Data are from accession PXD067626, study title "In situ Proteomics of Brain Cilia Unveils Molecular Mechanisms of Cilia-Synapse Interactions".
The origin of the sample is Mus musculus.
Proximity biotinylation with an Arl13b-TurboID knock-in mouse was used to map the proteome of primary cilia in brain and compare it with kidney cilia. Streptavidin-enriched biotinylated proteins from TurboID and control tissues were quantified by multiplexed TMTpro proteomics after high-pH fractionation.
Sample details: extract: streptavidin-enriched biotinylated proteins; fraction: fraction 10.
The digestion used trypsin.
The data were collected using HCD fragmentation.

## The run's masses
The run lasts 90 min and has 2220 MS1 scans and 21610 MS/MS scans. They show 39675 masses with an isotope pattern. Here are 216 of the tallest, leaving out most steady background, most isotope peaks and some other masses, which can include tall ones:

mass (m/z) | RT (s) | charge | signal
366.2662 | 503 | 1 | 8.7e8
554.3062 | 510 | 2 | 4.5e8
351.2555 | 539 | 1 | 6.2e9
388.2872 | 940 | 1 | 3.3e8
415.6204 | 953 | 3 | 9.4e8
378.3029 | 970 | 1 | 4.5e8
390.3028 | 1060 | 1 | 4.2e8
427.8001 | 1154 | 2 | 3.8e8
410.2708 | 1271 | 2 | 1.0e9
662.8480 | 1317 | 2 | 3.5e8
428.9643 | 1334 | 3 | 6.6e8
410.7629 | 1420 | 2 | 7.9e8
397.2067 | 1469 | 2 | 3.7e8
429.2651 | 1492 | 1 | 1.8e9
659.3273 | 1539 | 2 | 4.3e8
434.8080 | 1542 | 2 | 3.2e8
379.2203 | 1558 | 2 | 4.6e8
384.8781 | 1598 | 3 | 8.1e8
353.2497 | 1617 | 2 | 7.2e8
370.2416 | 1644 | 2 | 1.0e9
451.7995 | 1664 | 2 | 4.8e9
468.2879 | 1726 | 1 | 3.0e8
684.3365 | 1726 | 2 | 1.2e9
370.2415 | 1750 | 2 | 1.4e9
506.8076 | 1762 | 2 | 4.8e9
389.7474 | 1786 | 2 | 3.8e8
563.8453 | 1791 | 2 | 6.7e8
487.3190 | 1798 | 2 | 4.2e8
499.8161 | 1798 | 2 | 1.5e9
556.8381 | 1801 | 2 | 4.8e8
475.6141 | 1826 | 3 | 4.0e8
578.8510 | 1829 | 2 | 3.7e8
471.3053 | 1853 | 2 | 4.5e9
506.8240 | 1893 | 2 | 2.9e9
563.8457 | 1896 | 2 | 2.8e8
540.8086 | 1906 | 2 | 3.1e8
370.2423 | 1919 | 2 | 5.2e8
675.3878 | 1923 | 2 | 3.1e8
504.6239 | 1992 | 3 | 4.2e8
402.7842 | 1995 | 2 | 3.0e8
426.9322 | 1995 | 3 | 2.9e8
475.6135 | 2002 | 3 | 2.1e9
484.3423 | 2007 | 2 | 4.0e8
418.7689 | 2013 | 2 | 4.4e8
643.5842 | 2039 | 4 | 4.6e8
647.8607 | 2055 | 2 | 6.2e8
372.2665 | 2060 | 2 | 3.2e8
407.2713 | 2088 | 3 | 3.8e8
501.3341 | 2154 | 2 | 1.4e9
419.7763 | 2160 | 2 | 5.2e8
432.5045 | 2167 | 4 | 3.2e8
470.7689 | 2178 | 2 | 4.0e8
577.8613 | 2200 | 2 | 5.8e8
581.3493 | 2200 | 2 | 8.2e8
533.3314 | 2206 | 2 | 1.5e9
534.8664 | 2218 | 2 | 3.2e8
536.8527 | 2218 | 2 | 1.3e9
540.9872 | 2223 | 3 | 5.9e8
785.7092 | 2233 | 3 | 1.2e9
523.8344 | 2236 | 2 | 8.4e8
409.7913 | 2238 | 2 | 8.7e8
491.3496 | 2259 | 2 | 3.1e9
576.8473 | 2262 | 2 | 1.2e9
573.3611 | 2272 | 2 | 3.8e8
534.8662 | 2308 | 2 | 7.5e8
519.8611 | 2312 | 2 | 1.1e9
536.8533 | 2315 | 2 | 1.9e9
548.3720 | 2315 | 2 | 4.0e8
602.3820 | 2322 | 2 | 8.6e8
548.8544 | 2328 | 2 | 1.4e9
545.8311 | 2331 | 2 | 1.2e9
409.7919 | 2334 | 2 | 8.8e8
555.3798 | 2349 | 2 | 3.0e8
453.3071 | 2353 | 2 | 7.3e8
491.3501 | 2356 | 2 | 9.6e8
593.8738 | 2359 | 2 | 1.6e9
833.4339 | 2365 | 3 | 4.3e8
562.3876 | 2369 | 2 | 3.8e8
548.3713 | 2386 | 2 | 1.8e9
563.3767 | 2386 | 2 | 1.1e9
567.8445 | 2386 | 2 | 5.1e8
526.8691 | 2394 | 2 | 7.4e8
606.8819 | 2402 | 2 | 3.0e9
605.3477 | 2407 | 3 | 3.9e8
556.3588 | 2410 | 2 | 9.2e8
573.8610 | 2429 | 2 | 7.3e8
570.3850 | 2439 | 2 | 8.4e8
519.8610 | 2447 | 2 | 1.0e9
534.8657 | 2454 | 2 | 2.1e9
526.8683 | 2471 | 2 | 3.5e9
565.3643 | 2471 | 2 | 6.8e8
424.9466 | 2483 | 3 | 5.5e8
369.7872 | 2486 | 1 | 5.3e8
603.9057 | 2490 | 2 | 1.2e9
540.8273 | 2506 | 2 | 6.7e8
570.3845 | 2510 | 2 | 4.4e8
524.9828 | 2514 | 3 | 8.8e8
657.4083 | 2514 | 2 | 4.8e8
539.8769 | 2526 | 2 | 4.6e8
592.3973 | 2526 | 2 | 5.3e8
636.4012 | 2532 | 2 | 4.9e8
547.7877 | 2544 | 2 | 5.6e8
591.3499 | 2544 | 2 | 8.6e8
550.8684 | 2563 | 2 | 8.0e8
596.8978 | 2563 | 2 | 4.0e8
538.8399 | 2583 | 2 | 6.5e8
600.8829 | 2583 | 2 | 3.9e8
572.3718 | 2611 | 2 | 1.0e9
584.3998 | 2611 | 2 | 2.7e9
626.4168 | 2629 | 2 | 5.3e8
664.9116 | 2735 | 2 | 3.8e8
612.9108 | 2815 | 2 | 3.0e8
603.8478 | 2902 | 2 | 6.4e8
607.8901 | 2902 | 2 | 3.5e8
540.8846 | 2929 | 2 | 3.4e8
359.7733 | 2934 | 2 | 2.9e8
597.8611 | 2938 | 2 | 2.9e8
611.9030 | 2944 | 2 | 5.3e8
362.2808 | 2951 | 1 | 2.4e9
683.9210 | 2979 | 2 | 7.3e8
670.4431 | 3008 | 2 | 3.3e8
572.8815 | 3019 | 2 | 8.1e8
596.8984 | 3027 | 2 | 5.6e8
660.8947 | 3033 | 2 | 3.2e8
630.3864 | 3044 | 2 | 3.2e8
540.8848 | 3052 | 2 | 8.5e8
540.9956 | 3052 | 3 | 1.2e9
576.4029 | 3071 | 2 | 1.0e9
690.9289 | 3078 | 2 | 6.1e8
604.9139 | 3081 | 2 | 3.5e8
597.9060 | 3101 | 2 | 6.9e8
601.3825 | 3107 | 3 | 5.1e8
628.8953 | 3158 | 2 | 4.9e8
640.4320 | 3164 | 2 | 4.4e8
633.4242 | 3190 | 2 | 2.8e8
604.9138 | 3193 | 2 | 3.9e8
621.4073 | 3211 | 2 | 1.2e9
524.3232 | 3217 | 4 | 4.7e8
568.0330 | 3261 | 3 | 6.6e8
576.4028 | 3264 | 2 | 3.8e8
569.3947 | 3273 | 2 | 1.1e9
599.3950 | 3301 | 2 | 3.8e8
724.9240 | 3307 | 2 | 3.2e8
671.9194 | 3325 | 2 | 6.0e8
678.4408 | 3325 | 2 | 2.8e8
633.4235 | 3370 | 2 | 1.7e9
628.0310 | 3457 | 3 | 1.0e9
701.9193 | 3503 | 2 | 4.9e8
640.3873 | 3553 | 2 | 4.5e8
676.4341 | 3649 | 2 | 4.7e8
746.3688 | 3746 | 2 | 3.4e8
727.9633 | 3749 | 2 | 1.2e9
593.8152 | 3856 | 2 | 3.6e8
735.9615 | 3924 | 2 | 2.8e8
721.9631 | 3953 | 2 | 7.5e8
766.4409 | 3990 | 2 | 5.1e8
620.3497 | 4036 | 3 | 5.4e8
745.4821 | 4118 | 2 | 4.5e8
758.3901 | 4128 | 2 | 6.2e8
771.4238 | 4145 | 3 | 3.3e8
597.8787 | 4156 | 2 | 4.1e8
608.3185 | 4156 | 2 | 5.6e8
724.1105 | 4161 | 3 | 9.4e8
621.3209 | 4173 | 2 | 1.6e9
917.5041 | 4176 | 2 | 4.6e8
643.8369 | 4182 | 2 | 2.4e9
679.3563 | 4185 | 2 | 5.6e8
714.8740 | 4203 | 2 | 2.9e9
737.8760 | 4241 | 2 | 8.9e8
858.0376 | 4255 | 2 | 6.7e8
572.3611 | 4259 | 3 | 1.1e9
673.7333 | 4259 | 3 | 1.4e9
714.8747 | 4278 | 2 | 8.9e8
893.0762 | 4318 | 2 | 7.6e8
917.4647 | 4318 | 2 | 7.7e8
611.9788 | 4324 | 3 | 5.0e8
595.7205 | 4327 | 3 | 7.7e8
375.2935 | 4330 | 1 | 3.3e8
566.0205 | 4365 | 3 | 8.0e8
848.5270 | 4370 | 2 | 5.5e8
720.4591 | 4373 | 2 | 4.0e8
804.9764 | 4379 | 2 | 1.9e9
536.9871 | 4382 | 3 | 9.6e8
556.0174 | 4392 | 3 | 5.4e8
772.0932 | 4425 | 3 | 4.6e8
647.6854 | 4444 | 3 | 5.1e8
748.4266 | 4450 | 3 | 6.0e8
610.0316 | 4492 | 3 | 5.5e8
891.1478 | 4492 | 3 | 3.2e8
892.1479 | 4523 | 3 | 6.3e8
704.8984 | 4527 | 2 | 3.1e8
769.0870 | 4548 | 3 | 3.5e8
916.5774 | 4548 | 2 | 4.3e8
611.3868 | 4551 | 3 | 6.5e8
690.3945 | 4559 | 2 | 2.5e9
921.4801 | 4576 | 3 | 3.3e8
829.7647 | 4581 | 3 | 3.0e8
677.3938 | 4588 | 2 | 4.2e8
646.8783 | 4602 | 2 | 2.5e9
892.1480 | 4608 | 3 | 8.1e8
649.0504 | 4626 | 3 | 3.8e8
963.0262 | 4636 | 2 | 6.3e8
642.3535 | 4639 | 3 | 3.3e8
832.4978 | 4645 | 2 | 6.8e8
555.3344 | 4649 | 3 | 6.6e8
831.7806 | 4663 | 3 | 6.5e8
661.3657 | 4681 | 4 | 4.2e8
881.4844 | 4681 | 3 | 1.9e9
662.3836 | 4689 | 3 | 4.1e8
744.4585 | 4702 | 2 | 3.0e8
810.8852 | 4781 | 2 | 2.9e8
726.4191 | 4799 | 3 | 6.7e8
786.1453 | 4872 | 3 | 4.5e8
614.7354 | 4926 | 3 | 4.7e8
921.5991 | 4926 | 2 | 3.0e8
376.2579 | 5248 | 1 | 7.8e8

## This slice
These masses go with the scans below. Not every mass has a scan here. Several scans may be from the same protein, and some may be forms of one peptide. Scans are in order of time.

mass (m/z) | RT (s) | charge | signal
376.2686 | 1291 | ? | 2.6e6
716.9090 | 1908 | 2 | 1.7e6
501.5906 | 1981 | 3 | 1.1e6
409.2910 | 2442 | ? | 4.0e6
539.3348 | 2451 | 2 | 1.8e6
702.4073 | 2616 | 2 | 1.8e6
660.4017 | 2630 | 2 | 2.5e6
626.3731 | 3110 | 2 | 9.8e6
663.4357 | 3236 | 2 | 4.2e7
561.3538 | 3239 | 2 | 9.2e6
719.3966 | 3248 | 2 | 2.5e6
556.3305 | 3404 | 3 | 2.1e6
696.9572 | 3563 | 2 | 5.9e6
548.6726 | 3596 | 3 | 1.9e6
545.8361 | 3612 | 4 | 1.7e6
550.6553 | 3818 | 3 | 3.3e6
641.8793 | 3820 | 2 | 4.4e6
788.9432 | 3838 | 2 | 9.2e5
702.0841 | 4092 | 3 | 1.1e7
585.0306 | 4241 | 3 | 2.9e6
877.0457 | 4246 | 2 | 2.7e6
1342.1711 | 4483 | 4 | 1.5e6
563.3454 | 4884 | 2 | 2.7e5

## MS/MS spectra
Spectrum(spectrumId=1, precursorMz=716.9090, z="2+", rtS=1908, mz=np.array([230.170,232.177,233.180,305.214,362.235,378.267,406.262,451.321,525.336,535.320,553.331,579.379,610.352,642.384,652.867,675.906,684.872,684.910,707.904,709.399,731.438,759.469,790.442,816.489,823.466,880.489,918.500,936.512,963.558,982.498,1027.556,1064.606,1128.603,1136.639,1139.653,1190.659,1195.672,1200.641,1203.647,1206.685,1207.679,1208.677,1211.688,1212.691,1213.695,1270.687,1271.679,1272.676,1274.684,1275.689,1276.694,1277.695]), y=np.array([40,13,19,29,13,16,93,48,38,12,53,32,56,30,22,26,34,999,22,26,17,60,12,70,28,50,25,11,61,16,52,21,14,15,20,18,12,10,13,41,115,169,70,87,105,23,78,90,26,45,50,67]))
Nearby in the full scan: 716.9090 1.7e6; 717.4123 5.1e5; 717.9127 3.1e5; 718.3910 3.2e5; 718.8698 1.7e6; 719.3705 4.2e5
Fragment assignments:
305.214  whole tag
378.267  a1
406.262  b1
451.321  y1
525.336  a2
535.320  b2-H2O
553.331  b2
579.379  y2
610.352  b3
684.910  prec-CH4SO²⁺
707.904  prec-H2O²⁺
759.469  y4-CH4SO
790.442  b5-CH4SO
816.489  y5-CH4SO
823.466  y4
880.489  y5
918.500  b6-CH4SO
963.558  y6-CH4SO
982.498  b6
1027.556  y6
Rank 1: [+304.2071]-TFGPM[+15.9949]QK[+304.2071] [very likely, 90%] or [+304.2071]-TFGP[+15.9949]MQK[+304.2071] [long shot, 5%]
The peaks do not settle the modification site.
From: Beta-adducin (Add2, Q9QYB8)

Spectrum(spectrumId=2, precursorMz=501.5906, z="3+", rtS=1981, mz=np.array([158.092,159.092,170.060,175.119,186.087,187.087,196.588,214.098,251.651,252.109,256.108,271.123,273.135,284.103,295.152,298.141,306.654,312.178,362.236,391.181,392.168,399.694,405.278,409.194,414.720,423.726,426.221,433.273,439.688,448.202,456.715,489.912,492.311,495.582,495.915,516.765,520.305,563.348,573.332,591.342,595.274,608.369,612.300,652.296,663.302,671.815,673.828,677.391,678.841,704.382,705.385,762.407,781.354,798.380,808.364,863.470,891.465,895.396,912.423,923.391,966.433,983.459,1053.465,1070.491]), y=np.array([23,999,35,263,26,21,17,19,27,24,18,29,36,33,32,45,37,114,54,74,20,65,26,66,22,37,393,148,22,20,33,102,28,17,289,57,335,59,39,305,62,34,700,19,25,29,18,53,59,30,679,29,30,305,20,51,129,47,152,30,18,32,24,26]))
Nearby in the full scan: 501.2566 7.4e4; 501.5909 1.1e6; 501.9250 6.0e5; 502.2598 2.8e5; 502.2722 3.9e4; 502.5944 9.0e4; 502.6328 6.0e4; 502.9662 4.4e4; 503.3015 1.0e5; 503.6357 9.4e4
Fragment assignments:
158.092  y1-NH3
159.092  Imm-W
175.119  y1
186.087  int AN
252.109  int NH
295.152  y2-NH3
298.141  y4-NH3²⁺
306.654  y4²⁺
312.178  y2
362.236  b1
391.181  y5-NH3²⁺
399.694  y5²⁺
405.278  a2
409.194  y3-NH3
426.221  y3
433.273  b2
448.202  y6-NH3²⁺
456.715  y6²⁺
492.311  a3
495.582  prec-H2O³⁺
495.915  prec-NH3³⁺
520.305  b3
563.348  a4
573.332  b4-H2O
591.342  b4
595.274  y4-NH3
612.300  y4
677.391  a5
705.385  b5
781.354  y5-NH3
798.380  y5
863.470  a6
891.465  b6
895.396  y6-NH3
912.423  y6
966.433  y7-NH3
983.459  y7
1053.465  y8-NH3
1070.491  y8
Rank 1: [+304.2071]-GASANWWNHR [near certain, 99%]
From: Acyl-CoA 6-desaturase (Fads2, Q9Z0R9)

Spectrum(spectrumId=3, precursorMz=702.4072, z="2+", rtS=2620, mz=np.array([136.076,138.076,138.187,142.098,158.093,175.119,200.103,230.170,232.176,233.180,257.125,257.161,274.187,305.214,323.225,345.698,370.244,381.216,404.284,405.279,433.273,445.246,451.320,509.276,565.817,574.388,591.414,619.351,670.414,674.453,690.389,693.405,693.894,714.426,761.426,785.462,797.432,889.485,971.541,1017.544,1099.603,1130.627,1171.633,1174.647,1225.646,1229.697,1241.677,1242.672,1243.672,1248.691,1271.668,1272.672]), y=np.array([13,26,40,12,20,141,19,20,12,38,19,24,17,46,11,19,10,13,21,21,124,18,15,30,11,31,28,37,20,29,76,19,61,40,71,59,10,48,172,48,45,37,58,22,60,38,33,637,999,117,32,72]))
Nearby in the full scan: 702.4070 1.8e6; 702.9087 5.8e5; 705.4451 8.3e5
Fragment assignments:
158.093  y1-NH3
175.119  y1
257.161  y2-NH3
274.187  y2
305.214  whole tag
370.244  y3-NH3
405.279  a1
433.273  b1
619.351  b2
690.389  b3
693.405  prec-H2O²⁺
693.894  prec-NH3²⁺
714.426  y6
761.426  b4
785.462  y7
889.485  b5
971.541  y8
1017.544  b6
1130.627  b7
1229.697  b8
Rank 1: [+304.2071]-QWAAQQLVR [near certain, 99%]
From: HECT-type E3 ubiquitin transferase (Herc1, E9PZP8)

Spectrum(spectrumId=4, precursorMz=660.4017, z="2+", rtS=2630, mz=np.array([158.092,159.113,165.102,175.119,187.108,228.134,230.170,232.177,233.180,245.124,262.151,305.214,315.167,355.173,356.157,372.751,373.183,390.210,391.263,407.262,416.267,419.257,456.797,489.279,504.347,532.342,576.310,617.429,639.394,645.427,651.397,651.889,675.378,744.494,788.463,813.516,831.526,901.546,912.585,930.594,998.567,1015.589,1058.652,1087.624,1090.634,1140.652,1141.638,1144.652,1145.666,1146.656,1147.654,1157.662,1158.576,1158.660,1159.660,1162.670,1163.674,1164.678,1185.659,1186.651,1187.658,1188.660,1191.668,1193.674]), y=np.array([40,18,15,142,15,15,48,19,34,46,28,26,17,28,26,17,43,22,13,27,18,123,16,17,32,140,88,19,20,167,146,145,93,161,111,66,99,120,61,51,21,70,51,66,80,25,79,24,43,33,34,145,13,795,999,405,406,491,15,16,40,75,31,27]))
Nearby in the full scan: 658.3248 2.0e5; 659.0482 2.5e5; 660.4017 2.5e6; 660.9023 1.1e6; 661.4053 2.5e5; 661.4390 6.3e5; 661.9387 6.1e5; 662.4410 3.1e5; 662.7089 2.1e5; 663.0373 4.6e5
Fragment assignments:
158.092  y1-NH3
175.119  y1
245.124  y2-NH3
262.151  y2
305.214  whole tag
315.167  int SVQ
373.183  y3-NH3
390.210  y3
391.263  a1
419.257  b1
489.279  y4
504.347  a2
532.342  b2
576.310  y5
617.429  a3
645.427  b3
651.397  prec-H2O²⁺
651.889  prec-NH3²⁺
675.378  y6
744.494  b4
788.463  y7
813.516  b5-H2O
831.526  b5
901.546  y8
912.585  b6-H2O
930.594  b6
1058.652  b7
Rank 1: [+304.2071]-NLLVSVQSR [near certain, 99%]
From: Microtubule-actin cross-linking factor 1, isoforms 1/2/3/4 (Macf1, Q9QXZ0)

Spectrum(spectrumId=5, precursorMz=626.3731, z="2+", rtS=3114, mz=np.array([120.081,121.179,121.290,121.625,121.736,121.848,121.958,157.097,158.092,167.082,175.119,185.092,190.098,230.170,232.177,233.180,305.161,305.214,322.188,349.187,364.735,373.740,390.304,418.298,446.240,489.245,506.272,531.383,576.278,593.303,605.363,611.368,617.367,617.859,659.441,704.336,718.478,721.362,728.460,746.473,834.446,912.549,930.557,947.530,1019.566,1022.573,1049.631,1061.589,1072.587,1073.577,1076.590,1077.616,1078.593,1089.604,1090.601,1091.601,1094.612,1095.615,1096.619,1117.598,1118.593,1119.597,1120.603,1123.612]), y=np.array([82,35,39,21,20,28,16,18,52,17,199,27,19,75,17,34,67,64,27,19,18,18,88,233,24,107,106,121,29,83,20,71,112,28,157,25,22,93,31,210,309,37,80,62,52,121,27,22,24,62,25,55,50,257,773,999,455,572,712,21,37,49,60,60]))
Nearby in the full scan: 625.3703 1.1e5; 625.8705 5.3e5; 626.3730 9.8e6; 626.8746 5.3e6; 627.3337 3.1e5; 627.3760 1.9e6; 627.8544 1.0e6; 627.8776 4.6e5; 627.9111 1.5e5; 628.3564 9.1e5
Fragment assignments:
120.081  Imm-F
158.092  y1-NH3
175.119  y1
305.161  y2-NH3
305.214  whole tag
322.188  y2
390.304  a1
418.298  b1
489.245  y4-NH3
506.272  y4
531.383  b2
576.278  y5-NH3
593.303  y5
617.367  prec-H2O²⁺
617.859  prec-NH3²⁺
659.441  b3
704.336  y6-NH3
718.478  a4
721.362  y6
728.460  b4-H2O
746.473  b4
834.446  y7
912.549  b6-H2O
930.557  b6
Rank 1: [+304.2071]-ILQSPSFR [near certain, 99%]
From: Beta-adducin (Add2, Q9QYB8)

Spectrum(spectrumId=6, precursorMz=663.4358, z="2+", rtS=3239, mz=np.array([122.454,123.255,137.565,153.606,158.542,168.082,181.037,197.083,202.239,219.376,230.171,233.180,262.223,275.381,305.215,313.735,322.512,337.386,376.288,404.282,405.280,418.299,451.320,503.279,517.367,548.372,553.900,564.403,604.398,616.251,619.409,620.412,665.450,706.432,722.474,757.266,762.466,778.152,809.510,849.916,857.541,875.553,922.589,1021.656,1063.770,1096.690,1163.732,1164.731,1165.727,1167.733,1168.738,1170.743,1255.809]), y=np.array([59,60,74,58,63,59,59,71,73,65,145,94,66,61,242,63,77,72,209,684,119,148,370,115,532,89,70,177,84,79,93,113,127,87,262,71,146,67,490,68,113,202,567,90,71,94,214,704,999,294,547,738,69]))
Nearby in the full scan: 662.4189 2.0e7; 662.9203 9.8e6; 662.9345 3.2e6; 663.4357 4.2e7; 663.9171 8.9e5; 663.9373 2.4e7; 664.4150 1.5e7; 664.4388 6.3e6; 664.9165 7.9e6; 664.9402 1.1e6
Fragment assignments:
305.215  whole tag
376.288  a1
404.282  b1
451.320  y1
517.367  b2
564.403  y2
604.398  b3
665.450  y3
722.474  y4
762.466  b5
809.510  y5
857.541  b6-H2O
875.553  b6
922.589  y6
Rank 1: [+304.2071]-VLSGTLK[+304.2071] [near certain, 98%]
From: Ethylmalonyl-CoA decarboxylase (Echdc1, Q9D9V3)

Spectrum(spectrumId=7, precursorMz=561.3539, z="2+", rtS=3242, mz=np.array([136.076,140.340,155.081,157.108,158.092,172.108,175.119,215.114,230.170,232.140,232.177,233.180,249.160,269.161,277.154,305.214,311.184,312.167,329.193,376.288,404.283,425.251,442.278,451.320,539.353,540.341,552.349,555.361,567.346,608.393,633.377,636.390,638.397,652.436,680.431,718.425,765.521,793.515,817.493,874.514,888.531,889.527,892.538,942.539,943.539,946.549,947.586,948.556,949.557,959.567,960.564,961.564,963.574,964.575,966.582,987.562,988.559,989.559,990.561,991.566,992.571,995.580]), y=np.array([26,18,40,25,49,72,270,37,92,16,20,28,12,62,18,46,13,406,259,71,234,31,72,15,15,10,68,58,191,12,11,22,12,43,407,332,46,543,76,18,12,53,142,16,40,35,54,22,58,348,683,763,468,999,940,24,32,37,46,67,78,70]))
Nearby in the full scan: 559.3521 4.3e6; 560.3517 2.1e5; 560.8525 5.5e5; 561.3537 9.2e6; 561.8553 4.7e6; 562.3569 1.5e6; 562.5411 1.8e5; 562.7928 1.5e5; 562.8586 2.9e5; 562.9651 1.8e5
Fragment assignments:
136.076  Imm-Y
157.108  y1-H2O
158.092  y1-NH3
175.119  y1
215.114  y2-NH3
232.140  y2
305.214  whole tag
311.184  y3-H2O
312.167  y3-NH3
329.193  y3
376.288  a1
404.283  b1
425.251  y4-NH3
442.278  y4
539.353  a2
552.349  prec-H2O²⁺
555.361  y5
567.346  b2
652.436  a3
680.431  b3
718.425  y6
765.521  a4
793.515  b4
947.586  b6
Rank 1: [+304.2071]-VYLLPGR [near certain, 99%]
From: Protein piccolo (Pclo, Q9QYX7)

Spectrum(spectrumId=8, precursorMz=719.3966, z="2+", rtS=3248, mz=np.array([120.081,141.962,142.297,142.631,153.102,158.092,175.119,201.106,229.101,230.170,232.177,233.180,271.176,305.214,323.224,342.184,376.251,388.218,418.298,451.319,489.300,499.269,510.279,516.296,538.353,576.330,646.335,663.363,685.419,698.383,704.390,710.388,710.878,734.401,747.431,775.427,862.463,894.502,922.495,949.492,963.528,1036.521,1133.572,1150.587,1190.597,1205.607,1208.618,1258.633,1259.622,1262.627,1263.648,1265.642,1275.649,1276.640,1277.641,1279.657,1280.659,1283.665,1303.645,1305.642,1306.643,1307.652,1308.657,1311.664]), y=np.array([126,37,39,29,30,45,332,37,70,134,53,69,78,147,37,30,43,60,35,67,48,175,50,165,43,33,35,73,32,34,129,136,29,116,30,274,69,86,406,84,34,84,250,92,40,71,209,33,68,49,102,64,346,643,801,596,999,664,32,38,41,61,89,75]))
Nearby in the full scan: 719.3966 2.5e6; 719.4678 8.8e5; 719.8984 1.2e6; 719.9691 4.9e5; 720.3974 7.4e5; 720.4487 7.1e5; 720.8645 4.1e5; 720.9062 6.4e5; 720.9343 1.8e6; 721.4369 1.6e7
Fragment assignments:
120.081  Imm-F
158.092  y1-NH3
175.119  y1
271.176  y2-NH3
305.214  whole tag
342.184  int PMI
489.300  b2
499.269  y4-NH3
516.296  y4
576.330  b3
646.335  y5-NH3
663.363  y5
704.390  b4
710.388  prec-H2O²⁺
710.878  prec-NH3²⁺
734.401  y6
747.431  a5
775.427  b5
862.463  y7
894.502  a6
922.495  b6
949.492  y8
1036.521  y9
1150.587  b8
Rank 1: [+304.2071]-PSSQAFPMIR [near certain, 99%]
From: Protein piccolo (Pclo, Q9QYX7)

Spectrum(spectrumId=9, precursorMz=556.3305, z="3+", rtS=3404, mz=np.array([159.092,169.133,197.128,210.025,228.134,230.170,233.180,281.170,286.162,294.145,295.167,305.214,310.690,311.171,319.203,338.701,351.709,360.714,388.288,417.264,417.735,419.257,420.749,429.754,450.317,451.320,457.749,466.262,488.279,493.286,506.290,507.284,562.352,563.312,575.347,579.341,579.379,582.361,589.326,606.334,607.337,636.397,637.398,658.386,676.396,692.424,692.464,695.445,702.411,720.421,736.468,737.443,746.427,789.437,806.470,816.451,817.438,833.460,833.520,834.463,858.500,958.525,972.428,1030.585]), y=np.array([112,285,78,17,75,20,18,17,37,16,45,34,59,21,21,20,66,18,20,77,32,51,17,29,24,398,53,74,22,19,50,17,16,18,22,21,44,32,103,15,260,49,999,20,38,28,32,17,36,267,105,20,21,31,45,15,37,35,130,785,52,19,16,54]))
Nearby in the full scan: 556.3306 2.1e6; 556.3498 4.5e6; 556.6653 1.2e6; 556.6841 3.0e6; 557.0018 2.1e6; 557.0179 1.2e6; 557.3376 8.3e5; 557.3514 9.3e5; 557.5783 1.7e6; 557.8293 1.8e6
Fragment assignments:
159.092  Imm-W
169.133  int PV-CO
197.128  int PV
228.134  int LN
305.214  whole tag
310.690  y2-NH3²⁺
311.171  int NPV
319.203  y2²⁺
417.264  y4²⁺
419.257  b1
451.320  y1
488.279  b2-H2O
506.290  b2
579.341  a3
589.326  b3-H2O
607.337  b3
637.398  y2
692.424  a4
702.411  b4-H2O
720.421  b4
736.468  y3
806.470  a5
816.451  b5-H2O
817.438  b5-NH3
833.520  y4
834.463  b5
1030.585  b7
Rank 1: [+304.2071]-NSTLNPVWK[+304.2071] [near certain, 99%]
From: BAI1-associated protein 3 (Baiap3, Q80TT2)

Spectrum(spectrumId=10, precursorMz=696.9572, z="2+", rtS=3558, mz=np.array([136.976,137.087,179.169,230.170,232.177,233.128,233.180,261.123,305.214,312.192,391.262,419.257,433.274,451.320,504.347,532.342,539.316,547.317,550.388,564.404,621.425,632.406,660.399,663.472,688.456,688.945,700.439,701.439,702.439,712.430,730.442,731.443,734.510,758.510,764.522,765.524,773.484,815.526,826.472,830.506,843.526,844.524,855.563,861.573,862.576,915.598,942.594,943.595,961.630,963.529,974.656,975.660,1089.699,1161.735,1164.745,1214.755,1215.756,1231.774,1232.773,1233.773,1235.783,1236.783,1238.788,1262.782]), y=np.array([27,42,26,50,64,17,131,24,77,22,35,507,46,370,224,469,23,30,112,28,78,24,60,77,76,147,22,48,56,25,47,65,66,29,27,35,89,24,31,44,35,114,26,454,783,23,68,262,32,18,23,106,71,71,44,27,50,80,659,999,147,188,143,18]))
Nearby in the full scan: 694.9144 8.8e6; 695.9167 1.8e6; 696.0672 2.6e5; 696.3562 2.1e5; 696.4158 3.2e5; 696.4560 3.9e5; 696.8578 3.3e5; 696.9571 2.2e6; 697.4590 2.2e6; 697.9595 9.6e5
Fragment assignments:
305.214  whole tag
312.192  int IPT
391.262  a1
419.257  b1
451.320  y1
504.347  a2
532.342  b2
550.388  y2
663.472  y3
712.430  b4-H2O
730.442  b4
764.522  y4
815.526  a5
843.526  b5
861.573  y5
942.594  b6
974.656  y6
Rank 1: [+304.2071]-NIPTLVK[+304.2071] [near certain, 99%]
From: HECT-type E3 ubiquitin transferase (Herc1, E9PZP8)

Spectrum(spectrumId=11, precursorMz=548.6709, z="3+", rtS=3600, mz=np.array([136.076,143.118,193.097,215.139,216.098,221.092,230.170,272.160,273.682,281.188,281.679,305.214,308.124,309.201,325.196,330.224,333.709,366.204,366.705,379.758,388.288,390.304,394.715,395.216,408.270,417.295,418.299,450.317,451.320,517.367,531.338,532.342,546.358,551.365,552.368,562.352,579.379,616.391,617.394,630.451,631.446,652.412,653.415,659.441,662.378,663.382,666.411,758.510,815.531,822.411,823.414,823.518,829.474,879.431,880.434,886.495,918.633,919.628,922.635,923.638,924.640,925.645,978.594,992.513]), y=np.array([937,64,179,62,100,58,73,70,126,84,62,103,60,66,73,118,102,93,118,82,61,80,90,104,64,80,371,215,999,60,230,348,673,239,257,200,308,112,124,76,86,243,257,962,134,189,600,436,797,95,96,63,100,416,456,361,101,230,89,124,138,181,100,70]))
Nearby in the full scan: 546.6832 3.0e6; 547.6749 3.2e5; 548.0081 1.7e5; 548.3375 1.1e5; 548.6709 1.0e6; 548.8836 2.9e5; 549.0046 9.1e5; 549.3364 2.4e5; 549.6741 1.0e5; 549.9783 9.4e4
Fragment assignments:
136.076  Imm-Y
193.097  int GY-CO
216.098  int SQ
221.092  int GY
281.679  y2-NH3²⁺
305.214  whole tag
308.124  int GYS
325.196  y3-NH3²⁺
333.709  y3²⁺
390.304  a1
418.299  b1
451.320  y1
546.358  b2
562.352  y2-NH3
579.379  y2
631.446  a3
659.441  b3
666.411  y3
758.510  b4
815.531  b5
829.474  y4
886.495  y5
978.594  b6
Rank 1: [+304.2071]-IQLVGYSQK[+304.2071] [near certain, 99%]
From: Integrator complex subunit 9 (Ints9, Q8K114)

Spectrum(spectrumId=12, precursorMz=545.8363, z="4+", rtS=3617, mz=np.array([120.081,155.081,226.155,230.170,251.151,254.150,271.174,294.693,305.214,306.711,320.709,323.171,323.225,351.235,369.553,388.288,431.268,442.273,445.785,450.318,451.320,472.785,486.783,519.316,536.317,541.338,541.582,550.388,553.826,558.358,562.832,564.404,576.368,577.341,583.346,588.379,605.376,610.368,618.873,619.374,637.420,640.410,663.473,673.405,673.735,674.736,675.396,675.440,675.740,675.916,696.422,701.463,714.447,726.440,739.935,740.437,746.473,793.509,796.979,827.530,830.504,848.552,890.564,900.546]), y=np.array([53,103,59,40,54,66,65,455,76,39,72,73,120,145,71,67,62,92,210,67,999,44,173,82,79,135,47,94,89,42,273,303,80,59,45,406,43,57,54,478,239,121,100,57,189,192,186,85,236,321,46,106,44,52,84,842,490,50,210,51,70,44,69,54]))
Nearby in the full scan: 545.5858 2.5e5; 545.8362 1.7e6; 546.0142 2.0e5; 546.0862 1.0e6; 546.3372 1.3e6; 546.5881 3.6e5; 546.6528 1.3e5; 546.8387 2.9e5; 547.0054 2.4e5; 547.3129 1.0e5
Fragment assignments:
305.214  whole tag
351.235  y3²⁺
451.320  y1
564.404  y2
610.368  b5-NH3²⁺
618.873  b5²⁺
619.374  b5²⁺ 13C
675.440  int LEK[+304.2071]
701.463  y3
739.935  b7²⁺
740.437  b7²⁺ 13C
830.504  y4
Rank 1: [+304.2071]-ELEK[+304.2071]QIEHLK[+304.2071] isolated at M+1 [near certain, 98%]
From: Microtubule-actin cross-linking factor 1, isoforms 1/2/3/4 (Macf1, Q9QXZ0)

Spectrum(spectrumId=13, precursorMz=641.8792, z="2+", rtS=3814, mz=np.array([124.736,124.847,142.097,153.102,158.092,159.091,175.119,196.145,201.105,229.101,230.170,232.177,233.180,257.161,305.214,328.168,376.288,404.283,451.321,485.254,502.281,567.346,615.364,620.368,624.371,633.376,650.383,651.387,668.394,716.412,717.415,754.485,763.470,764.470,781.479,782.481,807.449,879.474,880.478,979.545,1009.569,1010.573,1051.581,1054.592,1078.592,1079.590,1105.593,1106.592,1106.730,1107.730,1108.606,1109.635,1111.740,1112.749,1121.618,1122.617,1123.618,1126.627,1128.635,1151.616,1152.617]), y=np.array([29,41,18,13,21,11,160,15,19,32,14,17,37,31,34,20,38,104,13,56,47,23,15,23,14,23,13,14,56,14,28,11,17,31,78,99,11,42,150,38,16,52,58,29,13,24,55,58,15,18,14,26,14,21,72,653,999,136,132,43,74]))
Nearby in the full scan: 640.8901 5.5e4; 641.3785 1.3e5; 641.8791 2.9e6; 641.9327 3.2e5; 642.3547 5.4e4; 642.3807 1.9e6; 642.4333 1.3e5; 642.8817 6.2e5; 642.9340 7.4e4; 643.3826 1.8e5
Fragment assignments:
158.092  y1-NH3
175.119  y1
257.161  y2-NH3
305.214  whole tag
376.288  a1
404.283  b1
485.254  y4-NH3
502.281  y4
567.346  b2
615.364  y5
650.383  b3-H2O
668.394  b3
716.412  y6
763.470  b4-H2O
781.479  b4
879.474  y7
1009.569  b6
Rank 1: [+304.2071]-VYTLPMVR [near certain, 99%]
From: HECT-type E3 ubiquitin transferase (Herc1, E9PZP8)

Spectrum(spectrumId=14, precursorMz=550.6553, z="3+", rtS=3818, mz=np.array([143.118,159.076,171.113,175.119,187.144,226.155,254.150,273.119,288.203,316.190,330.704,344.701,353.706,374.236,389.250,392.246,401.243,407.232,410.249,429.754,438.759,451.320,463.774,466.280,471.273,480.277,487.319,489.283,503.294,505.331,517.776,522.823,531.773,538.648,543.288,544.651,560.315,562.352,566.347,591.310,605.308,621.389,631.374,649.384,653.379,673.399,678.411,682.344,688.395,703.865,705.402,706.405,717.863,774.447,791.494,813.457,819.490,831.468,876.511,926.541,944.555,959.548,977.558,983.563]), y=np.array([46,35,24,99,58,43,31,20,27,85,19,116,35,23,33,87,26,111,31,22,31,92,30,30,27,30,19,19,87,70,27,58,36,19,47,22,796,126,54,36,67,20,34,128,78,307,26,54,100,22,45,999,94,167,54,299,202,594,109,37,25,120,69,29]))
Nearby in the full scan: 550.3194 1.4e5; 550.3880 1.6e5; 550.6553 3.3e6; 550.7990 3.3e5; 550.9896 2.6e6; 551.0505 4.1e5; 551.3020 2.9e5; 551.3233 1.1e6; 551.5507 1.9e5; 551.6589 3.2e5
Fragment assignments:
143.118  int LG-CO
159.076  int GT
171.113  int LG
175.119  y1
273.119  int GNT
288.203  y2
389.250  y3
392.246  b1
407.232  y8-H2O²⁺
463.774  y9-H2O²⁺
487.319  b2-H2O
503.294  y4
505.331  b2
543.288  y5-NH3
544.651  prec-H2O³⁺
560.315  y5
562.352  b3
621.389  a4
631.374  b4-H2O
649.384  b4
673.399  y6
678.411  a5
688.395  b5-H2O
706.405  b5
774.447  y7
791.494  a6
813.457  y8-H2O
819.490  b6
831.468  y8
876.511  b7
926.541  y9-H2O
944.555  y9
959.548  b8-H2O
977.558  b8
983.563  y10-H2O
Rank 1: [+304.2071]-SLGSGLGTLGNTIR [near certain, 99%]
From: Protein piccolo (Pclo, Q9QYX7)

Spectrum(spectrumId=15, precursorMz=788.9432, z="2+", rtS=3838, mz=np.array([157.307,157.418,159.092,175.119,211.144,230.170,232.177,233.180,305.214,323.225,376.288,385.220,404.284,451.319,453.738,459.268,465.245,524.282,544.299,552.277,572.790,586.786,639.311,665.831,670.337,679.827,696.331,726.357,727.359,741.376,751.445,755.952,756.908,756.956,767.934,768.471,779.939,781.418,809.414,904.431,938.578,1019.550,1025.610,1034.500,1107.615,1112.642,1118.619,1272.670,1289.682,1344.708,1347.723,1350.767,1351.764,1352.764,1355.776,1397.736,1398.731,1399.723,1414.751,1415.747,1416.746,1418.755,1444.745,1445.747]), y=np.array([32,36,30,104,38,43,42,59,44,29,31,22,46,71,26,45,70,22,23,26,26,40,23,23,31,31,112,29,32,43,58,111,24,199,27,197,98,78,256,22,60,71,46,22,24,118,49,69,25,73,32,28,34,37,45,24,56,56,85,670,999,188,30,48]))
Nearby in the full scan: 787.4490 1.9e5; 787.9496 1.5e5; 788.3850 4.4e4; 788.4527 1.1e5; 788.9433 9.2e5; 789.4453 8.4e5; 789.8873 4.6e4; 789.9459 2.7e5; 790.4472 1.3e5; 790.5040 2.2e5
Fragment assignments:
175.119  y1
305.214  whole tag
385.220  y3-NH3
459.268  y4
465.245  b1
524.282  a2
552.277  b2
639.311  b3
696.331  b4
751.445  y7-NH3
768.471  y7
779.939  prec-H2O²⁺
781.418  a5
809.414  b5
938.578  y9
1019.550  b7
1025.610  y10
1112.642  y11
1118.619  b8
1289.682  b10
Rank 1: [+304.2071]-C[+57.0215]SSGIPLVGNLR [near certain, 99%]
From: HECT-type E3 ubiquitin transferase (Herc1, E9PZP8)

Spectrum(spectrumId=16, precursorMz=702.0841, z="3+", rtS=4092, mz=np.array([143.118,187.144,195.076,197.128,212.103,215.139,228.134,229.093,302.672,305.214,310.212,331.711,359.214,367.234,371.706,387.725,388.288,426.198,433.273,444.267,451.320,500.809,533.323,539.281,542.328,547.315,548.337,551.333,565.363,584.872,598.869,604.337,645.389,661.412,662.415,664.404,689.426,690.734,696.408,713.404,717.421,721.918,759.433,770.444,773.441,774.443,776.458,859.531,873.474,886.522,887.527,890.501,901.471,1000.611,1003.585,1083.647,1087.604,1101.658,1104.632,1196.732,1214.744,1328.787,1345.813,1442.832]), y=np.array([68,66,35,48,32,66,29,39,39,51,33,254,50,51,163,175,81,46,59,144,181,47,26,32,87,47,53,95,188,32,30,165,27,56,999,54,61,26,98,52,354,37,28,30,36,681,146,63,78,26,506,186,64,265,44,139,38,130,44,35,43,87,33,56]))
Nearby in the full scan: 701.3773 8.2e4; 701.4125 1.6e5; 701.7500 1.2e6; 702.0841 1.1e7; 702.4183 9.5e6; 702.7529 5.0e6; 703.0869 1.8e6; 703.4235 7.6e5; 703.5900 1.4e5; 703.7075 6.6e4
Fragment assignments:
187.144  int LT-CO
197.128  int LT-H2O
212.103  int NP
215.139  int LT
228.134  int LN
229.093  int NN
305.214  whole tag
331.711  y3²⁺
433.273  b1
451.320  y1
547.315  b2
548.337  y2-NH3
565.363  y2
604.337  b3
645.389  y3-NH3
662.415  y3
689.426  a4
696.408  prec-NH3³⁺
717.421  b4
759.433  y4-NH3
774.443  b5
776.458  y4
859.531  a6
873.474  y5-NH3
887.527  b6
890.501  y5
1000.611  b7
1003.585  y6
1083.647  b8-H2O
1087.604  y7-NH3
1101.658  b8
1104.632  y7
1196.732  b9-H2O
1214.744  b9
1328.787  b10
1442.832  b11
Rank 1: [+304.2071]-QNGIGILTLNNPNK[+304.2071] [near certain, 99%]
From: Ethylmalonyl-CoA decarboxylase (Echdc1, Q9D9V3)

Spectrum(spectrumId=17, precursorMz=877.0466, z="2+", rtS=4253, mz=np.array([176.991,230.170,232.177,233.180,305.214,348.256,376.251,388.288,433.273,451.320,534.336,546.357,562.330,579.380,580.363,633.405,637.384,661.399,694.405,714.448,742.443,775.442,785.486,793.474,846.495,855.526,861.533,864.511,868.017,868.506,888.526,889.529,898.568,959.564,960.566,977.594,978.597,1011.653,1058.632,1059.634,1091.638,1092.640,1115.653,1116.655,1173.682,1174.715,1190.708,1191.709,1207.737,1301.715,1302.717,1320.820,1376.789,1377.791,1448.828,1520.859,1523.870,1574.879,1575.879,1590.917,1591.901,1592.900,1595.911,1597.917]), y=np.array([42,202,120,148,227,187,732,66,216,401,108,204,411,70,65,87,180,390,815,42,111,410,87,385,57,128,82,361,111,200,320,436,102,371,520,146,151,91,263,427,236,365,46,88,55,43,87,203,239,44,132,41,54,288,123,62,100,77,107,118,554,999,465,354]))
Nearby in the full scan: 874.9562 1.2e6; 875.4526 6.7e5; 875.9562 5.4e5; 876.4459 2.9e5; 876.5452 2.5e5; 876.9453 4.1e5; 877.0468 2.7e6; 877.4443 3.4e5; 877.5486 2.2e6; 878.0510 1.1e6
Fragment assignments:
305.214  whole tag
433.273  b1
451.320  y1
546.357  b2
579.380  y2
714.448  b4
742.443  y3
785.486  b5
855.526  y4
898.568  b6
1011.653  b7
1174.715  b8
1190.708  y8-NH3
1207.737  y8
1320.820  y9
Rank 1: [+304.2071]-QLPAAILYQK[+304.2071] [very likely, 90%]
From: Protein piccolo (Pclo, Q9QYX7)

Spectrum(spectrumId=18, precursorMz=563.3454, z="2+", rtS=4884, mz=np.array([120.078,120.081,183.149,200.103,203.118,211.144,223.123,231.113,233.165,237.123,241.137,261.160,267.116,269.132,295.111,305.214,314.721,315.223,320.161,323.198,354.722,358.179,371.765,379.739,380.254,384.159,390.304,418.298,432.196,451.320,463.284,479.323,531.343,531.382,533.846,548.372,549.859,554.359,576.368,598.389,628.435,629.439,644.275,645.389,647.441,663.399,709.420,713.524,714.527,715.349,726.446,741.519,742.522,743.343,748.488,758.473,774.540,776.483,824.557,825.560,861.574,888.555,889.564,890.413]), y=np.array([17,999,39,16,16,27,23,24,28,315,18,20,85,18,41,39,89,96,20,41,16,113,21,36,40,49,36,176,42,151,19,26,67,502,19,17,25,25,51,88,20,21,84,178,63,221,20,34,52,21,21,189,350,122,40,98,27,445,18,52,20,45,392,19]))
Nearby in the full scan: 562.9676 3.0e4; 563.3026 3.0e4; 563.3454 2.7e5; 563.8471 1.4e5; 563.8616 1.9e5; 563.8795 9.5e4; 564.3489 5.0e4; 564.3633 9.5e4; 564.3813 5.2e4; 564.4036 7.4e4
Fragment assignments:
120.081  Imm-F
233.165  int LF-CO
237.123  y2
261.160  int LF
305.214  whole tag
463.284  b2
548.372  a3
576.368  b3
645.389  b4-H2O
663.399  b4
748.488  a5
758.473  b5-H2O
776.483  b5
861.574  a6
889.564  b6
Rank 1: [+304.2071]-TGLSLLFA [very likely, 90%]
From: HECT-type E3 ubiquitin transferase (Herc1, E9PZP8)

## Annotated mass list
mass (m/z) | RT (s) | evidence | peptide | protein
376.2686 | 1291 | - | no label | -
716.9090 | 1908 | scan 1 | [+304.2071]-TFGPM[+15.9949]QK[+304.2071] (site uncertain) | Add2
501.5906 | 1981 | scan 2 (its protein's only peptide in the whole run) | [+304.2071]-GASANWWNHR | Fads2 (rests on one peptide)
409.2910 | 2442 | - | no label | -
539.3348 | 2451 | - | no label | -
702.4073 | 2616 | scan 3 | [+304.2071]-QWAAQQLVR | Herc1
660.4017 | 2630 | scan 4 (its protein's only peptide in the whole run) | [+304.2071]-NLLVSVQSR | Macf1 (rests on one peptide)
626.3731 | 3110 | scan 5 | [+304.2071]-ILQSPSFR | Add2
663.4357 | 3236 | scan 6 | [+304.2071]-VLSGTLK[+304.2071] | Echdc1
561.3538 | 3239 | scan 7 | [+304.2071]-VYLLPGR | Pclo
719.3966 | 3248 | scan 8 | [+304.2071]-PSSQAFPMIR | Pclo
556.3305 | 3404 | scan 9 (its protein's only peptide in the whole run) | [+304.2071]-NSTLNPVWK[+304.2071] | Baiap3 (rests on one peptide)
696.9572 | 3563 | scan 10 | [+304.2071]-NIPTLVK[+304.2071] | Herc1
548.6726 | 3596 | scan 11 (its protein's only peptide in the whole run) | [+304.2071]-IQLVGYSQK[+304.2071] | Ints9 (rests on one peptide)
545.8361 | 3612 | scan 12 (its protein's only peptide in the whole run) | [+304.2071]-ELEK[+304.2071]QIEHLK[+304.2071] isolated at M+1 | Macf1 (rests on one peptide)
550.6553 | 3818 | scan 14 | [+304.2071]-SLGSGLGTLGNTIR | Pclo
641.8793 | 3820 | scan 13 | [+304.2071]-VYTLPMVR | Herc1
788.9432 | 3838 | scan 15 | [+304.2071]-C[+57.0215]SSGIPLVGNLR | Herc1
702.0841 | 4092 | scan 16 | [+304.2071]-QNGIGILTLNNPNK[+304.2071] | Echdc1
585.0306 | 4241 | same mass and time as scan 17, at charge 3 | [+304.2071]-QLPAAILYQK[+304.2071] | Pclo
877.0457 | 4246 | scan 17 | [+304.2071]-QLPAAILYQK[+304.2071] | Pclo
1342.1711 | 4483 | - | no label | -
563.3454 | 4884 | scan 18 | [+304.2071]-TGLSLLFA | Herc1

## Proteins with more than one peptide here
- Scans 1 and 5: 2 peptides of Beta-adducin (Add2, Q9QYB8). These scans cover residues 57-64 and 351-357 of its 725 residues.
- Scans 3, 10, 13, 15 and 18: 5 peptides of HECT-type E3 ubiquitin transferase (Herc1, E9PZP8). These scans cover residues 164-171, 552-558, 1939-1950, 3383-3391 and 4449-4456 of its 4859 residues.
- Scans 4 and 12: 2 peptides of Microtubule-actin cross-linking factor 1, isoforms 1/2/3/4 (Macf1, Q9QXZ0). These scans cover residues 4323-4332 and 6479-6487 of its 7354 residues.
- Scans 6 and 16: 2 peptides of Ethylmalonyl-CoA decarboxylase (Echdc1, Q9D9V3). These scans cover residues 76-89 and 226-232 of its 322 residues.
- Scans 7, 8, 14 and 17: 4 peptides of Protein piccolo (Pclo, Q9QYX7). These scans cover residues 2767-2776, 4106-4115, 4187-4200 and 4662-4668 of its 5068 residues.